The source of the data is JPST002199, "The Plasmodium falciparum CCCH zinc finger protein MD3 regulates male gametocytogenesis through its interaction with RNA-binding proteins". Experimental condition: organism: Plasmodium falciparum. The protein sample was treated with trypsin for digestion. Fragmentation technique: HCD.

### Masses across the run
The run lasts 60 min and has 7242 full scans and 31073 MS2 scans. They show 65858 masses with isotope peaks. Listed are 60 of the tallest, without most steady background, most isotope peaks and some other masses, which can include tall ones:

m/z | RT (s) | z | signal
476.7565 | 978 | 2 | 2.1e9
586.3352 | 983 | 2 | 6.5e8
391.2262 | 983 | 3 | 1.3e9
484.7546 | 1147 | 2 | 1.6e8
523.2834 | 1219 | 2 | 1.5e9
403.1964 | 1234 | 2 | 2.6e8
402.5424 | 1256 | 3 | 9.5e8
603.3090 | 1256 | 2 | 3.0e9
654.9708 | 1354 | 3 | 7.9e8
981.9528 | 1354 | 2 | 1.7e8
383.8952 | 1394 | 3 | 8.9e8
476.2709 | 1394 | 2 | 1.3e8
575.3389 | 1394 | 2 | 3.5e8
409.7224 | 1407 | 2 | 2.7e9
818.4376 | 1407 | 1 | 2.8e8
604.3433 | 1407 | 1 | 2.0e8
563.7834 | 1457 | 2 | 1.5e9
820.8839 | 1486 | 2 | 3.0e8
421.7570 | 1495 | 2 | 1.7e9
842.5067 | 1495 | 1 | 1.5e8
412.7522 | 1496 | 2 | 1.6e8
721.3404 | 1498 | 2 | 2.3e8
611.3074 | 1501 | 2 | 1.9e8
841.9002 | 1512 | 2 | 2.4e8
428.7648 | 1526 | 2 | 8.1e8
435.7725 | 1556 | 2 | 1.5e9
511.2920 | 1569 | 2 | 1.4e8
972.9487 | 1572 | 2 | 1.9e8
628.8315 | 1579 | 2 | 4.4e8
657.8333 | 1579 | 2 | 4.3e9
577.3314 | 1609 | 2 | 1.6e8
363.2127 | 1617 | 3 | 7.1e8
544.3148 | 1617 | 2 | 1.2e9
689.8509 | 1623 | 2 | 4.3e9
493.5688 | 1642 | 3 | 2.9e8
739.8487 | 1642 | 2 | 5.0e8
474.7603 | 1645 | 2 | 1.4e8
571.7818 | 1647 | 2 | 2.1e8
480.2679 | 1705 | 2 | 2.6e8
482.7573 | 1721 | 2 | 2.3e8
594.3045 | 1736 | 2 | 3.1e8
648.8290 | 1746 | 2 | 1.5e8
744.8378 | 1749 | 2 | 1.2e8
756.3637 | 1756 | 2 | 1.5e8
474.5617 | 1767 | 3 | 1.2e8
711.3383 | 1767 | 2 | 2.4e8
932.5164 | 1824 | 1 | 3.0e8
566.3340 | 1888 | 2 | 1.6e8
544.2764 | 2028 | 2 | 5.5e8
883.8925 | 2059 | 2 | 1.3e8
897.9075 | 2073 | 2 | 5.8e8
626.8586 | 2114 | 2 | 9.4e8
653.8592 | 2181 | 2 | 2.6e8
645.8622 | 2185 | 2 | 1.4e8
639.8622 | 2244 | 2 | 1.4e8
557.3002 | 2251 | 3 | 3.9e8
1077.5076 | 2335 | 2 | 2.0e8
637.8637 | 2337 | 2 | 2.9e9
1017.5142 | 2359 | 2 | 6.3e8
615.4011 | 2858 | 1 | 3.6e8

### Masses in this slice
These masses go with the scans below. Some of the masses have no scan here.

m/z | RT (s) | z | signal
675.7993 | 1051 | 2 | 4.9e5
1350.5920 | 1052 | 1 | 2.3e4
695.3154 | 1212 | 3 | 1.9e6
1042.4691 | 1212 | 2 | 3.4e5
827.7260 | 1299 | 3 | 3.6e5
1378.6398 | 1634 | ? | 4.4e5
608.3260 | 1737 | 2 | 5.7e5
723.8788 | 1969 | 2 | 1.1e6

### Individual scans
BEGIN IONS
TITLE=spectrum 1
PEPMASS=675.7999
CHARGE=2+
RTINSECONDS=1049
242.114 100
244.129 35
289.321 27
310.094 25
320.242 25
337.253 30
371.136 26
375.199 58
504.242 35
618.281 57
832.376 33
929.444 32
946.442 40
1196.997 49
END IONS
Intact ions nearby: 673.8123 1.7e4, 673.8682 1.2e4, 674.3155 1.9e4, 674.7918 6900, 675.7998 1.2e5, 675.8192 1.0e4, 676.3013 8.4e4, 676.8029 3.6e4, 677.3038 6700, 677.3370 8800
Peak identities: {"y3+": 375.199, "y4+": 504.242, "y5+": 618.281, "y7+": 832.376, "y8+": 946.442, "b2+": 242.114, "y2-NH3+": 244.129}
Peptide: (ac)-AQYNDVNENNK
Confidence: very high, 99%
Close rivals: none

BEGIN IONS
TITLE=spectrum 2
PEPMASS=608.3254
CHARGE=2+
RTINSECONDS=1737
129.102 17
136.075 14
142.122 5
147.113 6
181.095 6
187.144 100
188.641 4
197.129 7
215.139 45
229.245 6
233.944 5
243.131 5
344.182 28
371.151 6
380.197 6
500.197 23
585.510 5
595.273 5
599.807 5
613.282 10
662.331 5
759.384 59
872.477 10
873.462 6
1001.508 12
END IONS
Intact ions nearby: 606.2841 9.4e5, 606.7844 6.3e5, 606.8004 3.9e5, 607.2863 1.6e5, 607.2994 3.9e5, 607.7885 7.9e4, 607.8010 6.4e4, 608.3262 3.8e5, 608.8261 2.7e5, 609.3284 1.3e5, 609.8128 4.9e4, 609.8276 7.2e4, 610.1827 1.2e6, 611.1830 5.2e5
Peak identities: {"y1+": 147.113, "y6+": 662.331, "y7+": 759.384, "y7++": 380.197, "y8+": 872.477, "y9+": 1001.508, "b2+": 215.139, "b3+": 344.182, "y1-H2O+": 129.102, "b2-H2O+": 197.129, "a2+": 187.144, "precursor-NH3++": 599.807, "internal IE": 243.131, "internal PSGE": 371.151, "internal PSGEE": 500.197, "internal PSGEEI": 613.282}
Peptide: TIEIPSGEEIK
Confidence: very high, 99%
Close rivals: none

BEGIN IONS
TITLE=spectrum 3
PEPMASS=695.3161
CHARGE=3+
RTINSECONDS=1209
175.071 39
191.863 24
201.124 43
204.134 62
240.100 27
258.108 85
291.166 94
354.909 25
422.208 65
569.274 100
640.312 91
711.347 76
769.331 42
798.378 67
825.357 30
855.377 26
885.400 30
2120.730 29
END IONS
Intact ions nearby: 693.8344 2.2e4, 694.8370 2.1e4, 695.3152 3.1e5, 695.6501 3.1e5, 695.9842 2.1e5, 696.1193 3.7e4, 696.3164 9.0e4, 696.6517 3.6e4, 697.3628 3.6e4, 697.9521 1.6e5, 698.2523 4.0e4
Peak identities: {"y2+": 204.134, "y3+": 291.166, "y4+": 422.208, "y5+": 569.274, "y6+": 640.312, "y7+": 711.347, "y8+": 798.378, "y9+": 885.400, "y15++": 769.331, "y17++": 855.377, "b2+": 175.071, "b3-H2O+": 258.108, "internal TV": 201.124}
Peptide: SSTVATHGSQENSSAAFMSGK
Confidence: very high, 99%
Close rivals: none

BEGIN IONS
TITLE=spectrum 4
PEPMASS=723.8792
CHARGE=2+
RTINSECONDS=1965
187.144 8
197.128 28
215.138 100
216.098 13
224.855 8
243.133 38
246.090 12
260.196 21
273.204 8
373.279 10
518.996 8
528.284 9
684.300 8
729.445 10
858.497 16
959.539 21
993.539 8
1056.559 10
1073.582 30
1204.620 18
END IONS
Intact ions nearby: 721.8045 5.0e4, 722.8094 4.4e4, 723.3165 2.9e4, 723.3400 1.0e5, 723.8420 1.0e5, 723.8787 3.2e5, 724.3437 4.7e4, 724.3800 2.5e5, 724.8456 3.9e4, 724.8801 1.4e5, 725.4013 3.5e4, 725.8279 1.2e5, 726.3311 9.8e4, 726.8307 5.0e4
Peak identities: {"y2+": 260.196, "y3+": 373.279, "y6+": 729.445, "y7+": 858.497, "y8+": 959.539, "y9+": 1073.582, "y10+": 1204.620, "b2+": 243.133, "y9-NH3+": 1056.559, "y9-H2O++": 528.284, "a2+": 215.138, "internal NT": 216.098, "internal MN": 246.090}
Peptide: EIMNTEENIILK
Confidence: very high, 99%
Close rivals: none

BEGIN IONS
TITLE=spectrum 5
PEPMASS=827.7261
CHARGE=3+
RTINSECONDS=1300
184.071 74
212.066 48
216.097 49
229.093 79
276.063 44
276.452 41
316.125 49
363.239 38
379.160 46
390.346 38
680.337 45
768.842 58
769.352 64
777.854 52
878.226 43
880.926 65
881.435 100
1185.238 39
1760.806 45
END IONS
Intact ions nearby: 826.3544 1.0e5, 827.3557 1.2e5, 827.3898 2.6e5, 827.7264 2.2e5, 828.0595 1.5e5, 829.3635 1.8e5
Peak identities: {"y11++": 680.337, "y15++": 880.926, "b2+": 229.093, "b3+": 316.125, "b2-NH3+": 212.066, "internal SQY": 379.160, "y15++ isotope": 881.435}
Peptide: NNSQYISTNVENENLNKNEQK isolated at M+1
Confidence: low, 60%
Close rivals: none

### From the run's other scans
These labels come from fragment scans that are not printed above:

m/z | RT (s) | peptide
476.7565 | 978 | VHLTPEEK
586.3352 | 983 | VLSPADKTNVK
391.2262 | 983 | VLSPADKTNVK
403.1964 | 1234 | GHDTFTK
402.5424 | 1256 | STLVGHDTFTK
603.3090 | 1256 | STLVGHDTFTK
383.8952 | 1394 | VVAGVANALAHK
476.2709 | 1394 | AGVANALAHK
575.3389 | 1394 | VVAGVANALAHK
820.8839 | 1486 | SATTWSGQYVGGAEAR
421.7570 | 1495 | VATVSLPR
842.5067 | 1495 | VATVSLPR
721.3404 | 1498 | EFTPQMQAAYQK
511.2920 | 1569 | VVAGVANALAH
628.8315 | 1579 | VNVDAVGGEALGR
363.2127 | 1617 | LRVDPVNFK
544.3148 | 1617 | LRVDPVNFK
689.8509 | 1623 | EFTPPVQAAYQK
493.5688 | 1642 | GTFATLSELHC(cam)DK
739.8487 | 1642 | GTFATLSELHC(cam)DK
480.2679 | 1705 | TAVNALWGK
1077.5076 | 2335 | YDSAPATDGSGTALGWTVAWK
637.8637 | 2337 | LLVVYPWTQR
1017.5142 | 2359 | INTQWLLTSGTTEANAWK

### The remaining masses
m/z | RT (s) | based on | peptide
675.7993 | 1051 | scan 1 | (ac)-AQYNDVNENNK
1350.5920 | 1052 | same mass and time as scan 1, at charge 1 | (ac)-AQYNDVNENNK
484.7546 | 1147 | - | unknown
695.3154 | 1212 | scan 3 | SSTVATHGSQENSSAAFMSGK
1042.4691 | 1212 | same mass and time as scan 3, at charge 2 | SSTVATHGSQENSSAAFMSGK
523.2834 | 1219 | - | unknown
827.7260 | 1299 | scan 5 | NNSQYISTNVENENLNKNEQK isolated at M+1 (uncertain)
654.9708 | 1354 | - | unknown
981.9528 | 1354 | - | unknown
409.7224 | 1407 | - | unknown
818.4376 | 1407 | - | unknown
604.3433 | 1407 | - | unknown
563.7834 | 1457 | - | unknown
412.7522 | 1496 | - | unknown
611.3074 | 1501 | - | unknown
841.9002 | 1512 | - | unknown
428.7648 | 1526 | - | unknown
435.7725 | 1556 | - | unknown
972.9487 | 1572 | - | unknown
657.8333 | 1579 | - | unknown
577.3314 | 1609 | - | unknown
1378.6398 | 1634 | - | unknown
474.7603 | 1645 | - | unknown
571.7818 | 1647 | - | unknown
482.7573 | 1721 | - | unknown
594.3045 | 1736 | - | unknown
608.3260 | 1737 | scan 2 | TIEIPSGEEIK
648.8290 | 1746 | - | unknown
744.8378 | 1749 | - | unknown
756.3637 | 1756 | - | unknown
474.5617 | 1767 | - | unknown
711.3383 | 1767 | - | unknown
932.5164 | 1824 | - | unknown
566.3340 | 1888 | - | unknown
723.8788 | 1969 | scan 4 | EIMNTEENIILK
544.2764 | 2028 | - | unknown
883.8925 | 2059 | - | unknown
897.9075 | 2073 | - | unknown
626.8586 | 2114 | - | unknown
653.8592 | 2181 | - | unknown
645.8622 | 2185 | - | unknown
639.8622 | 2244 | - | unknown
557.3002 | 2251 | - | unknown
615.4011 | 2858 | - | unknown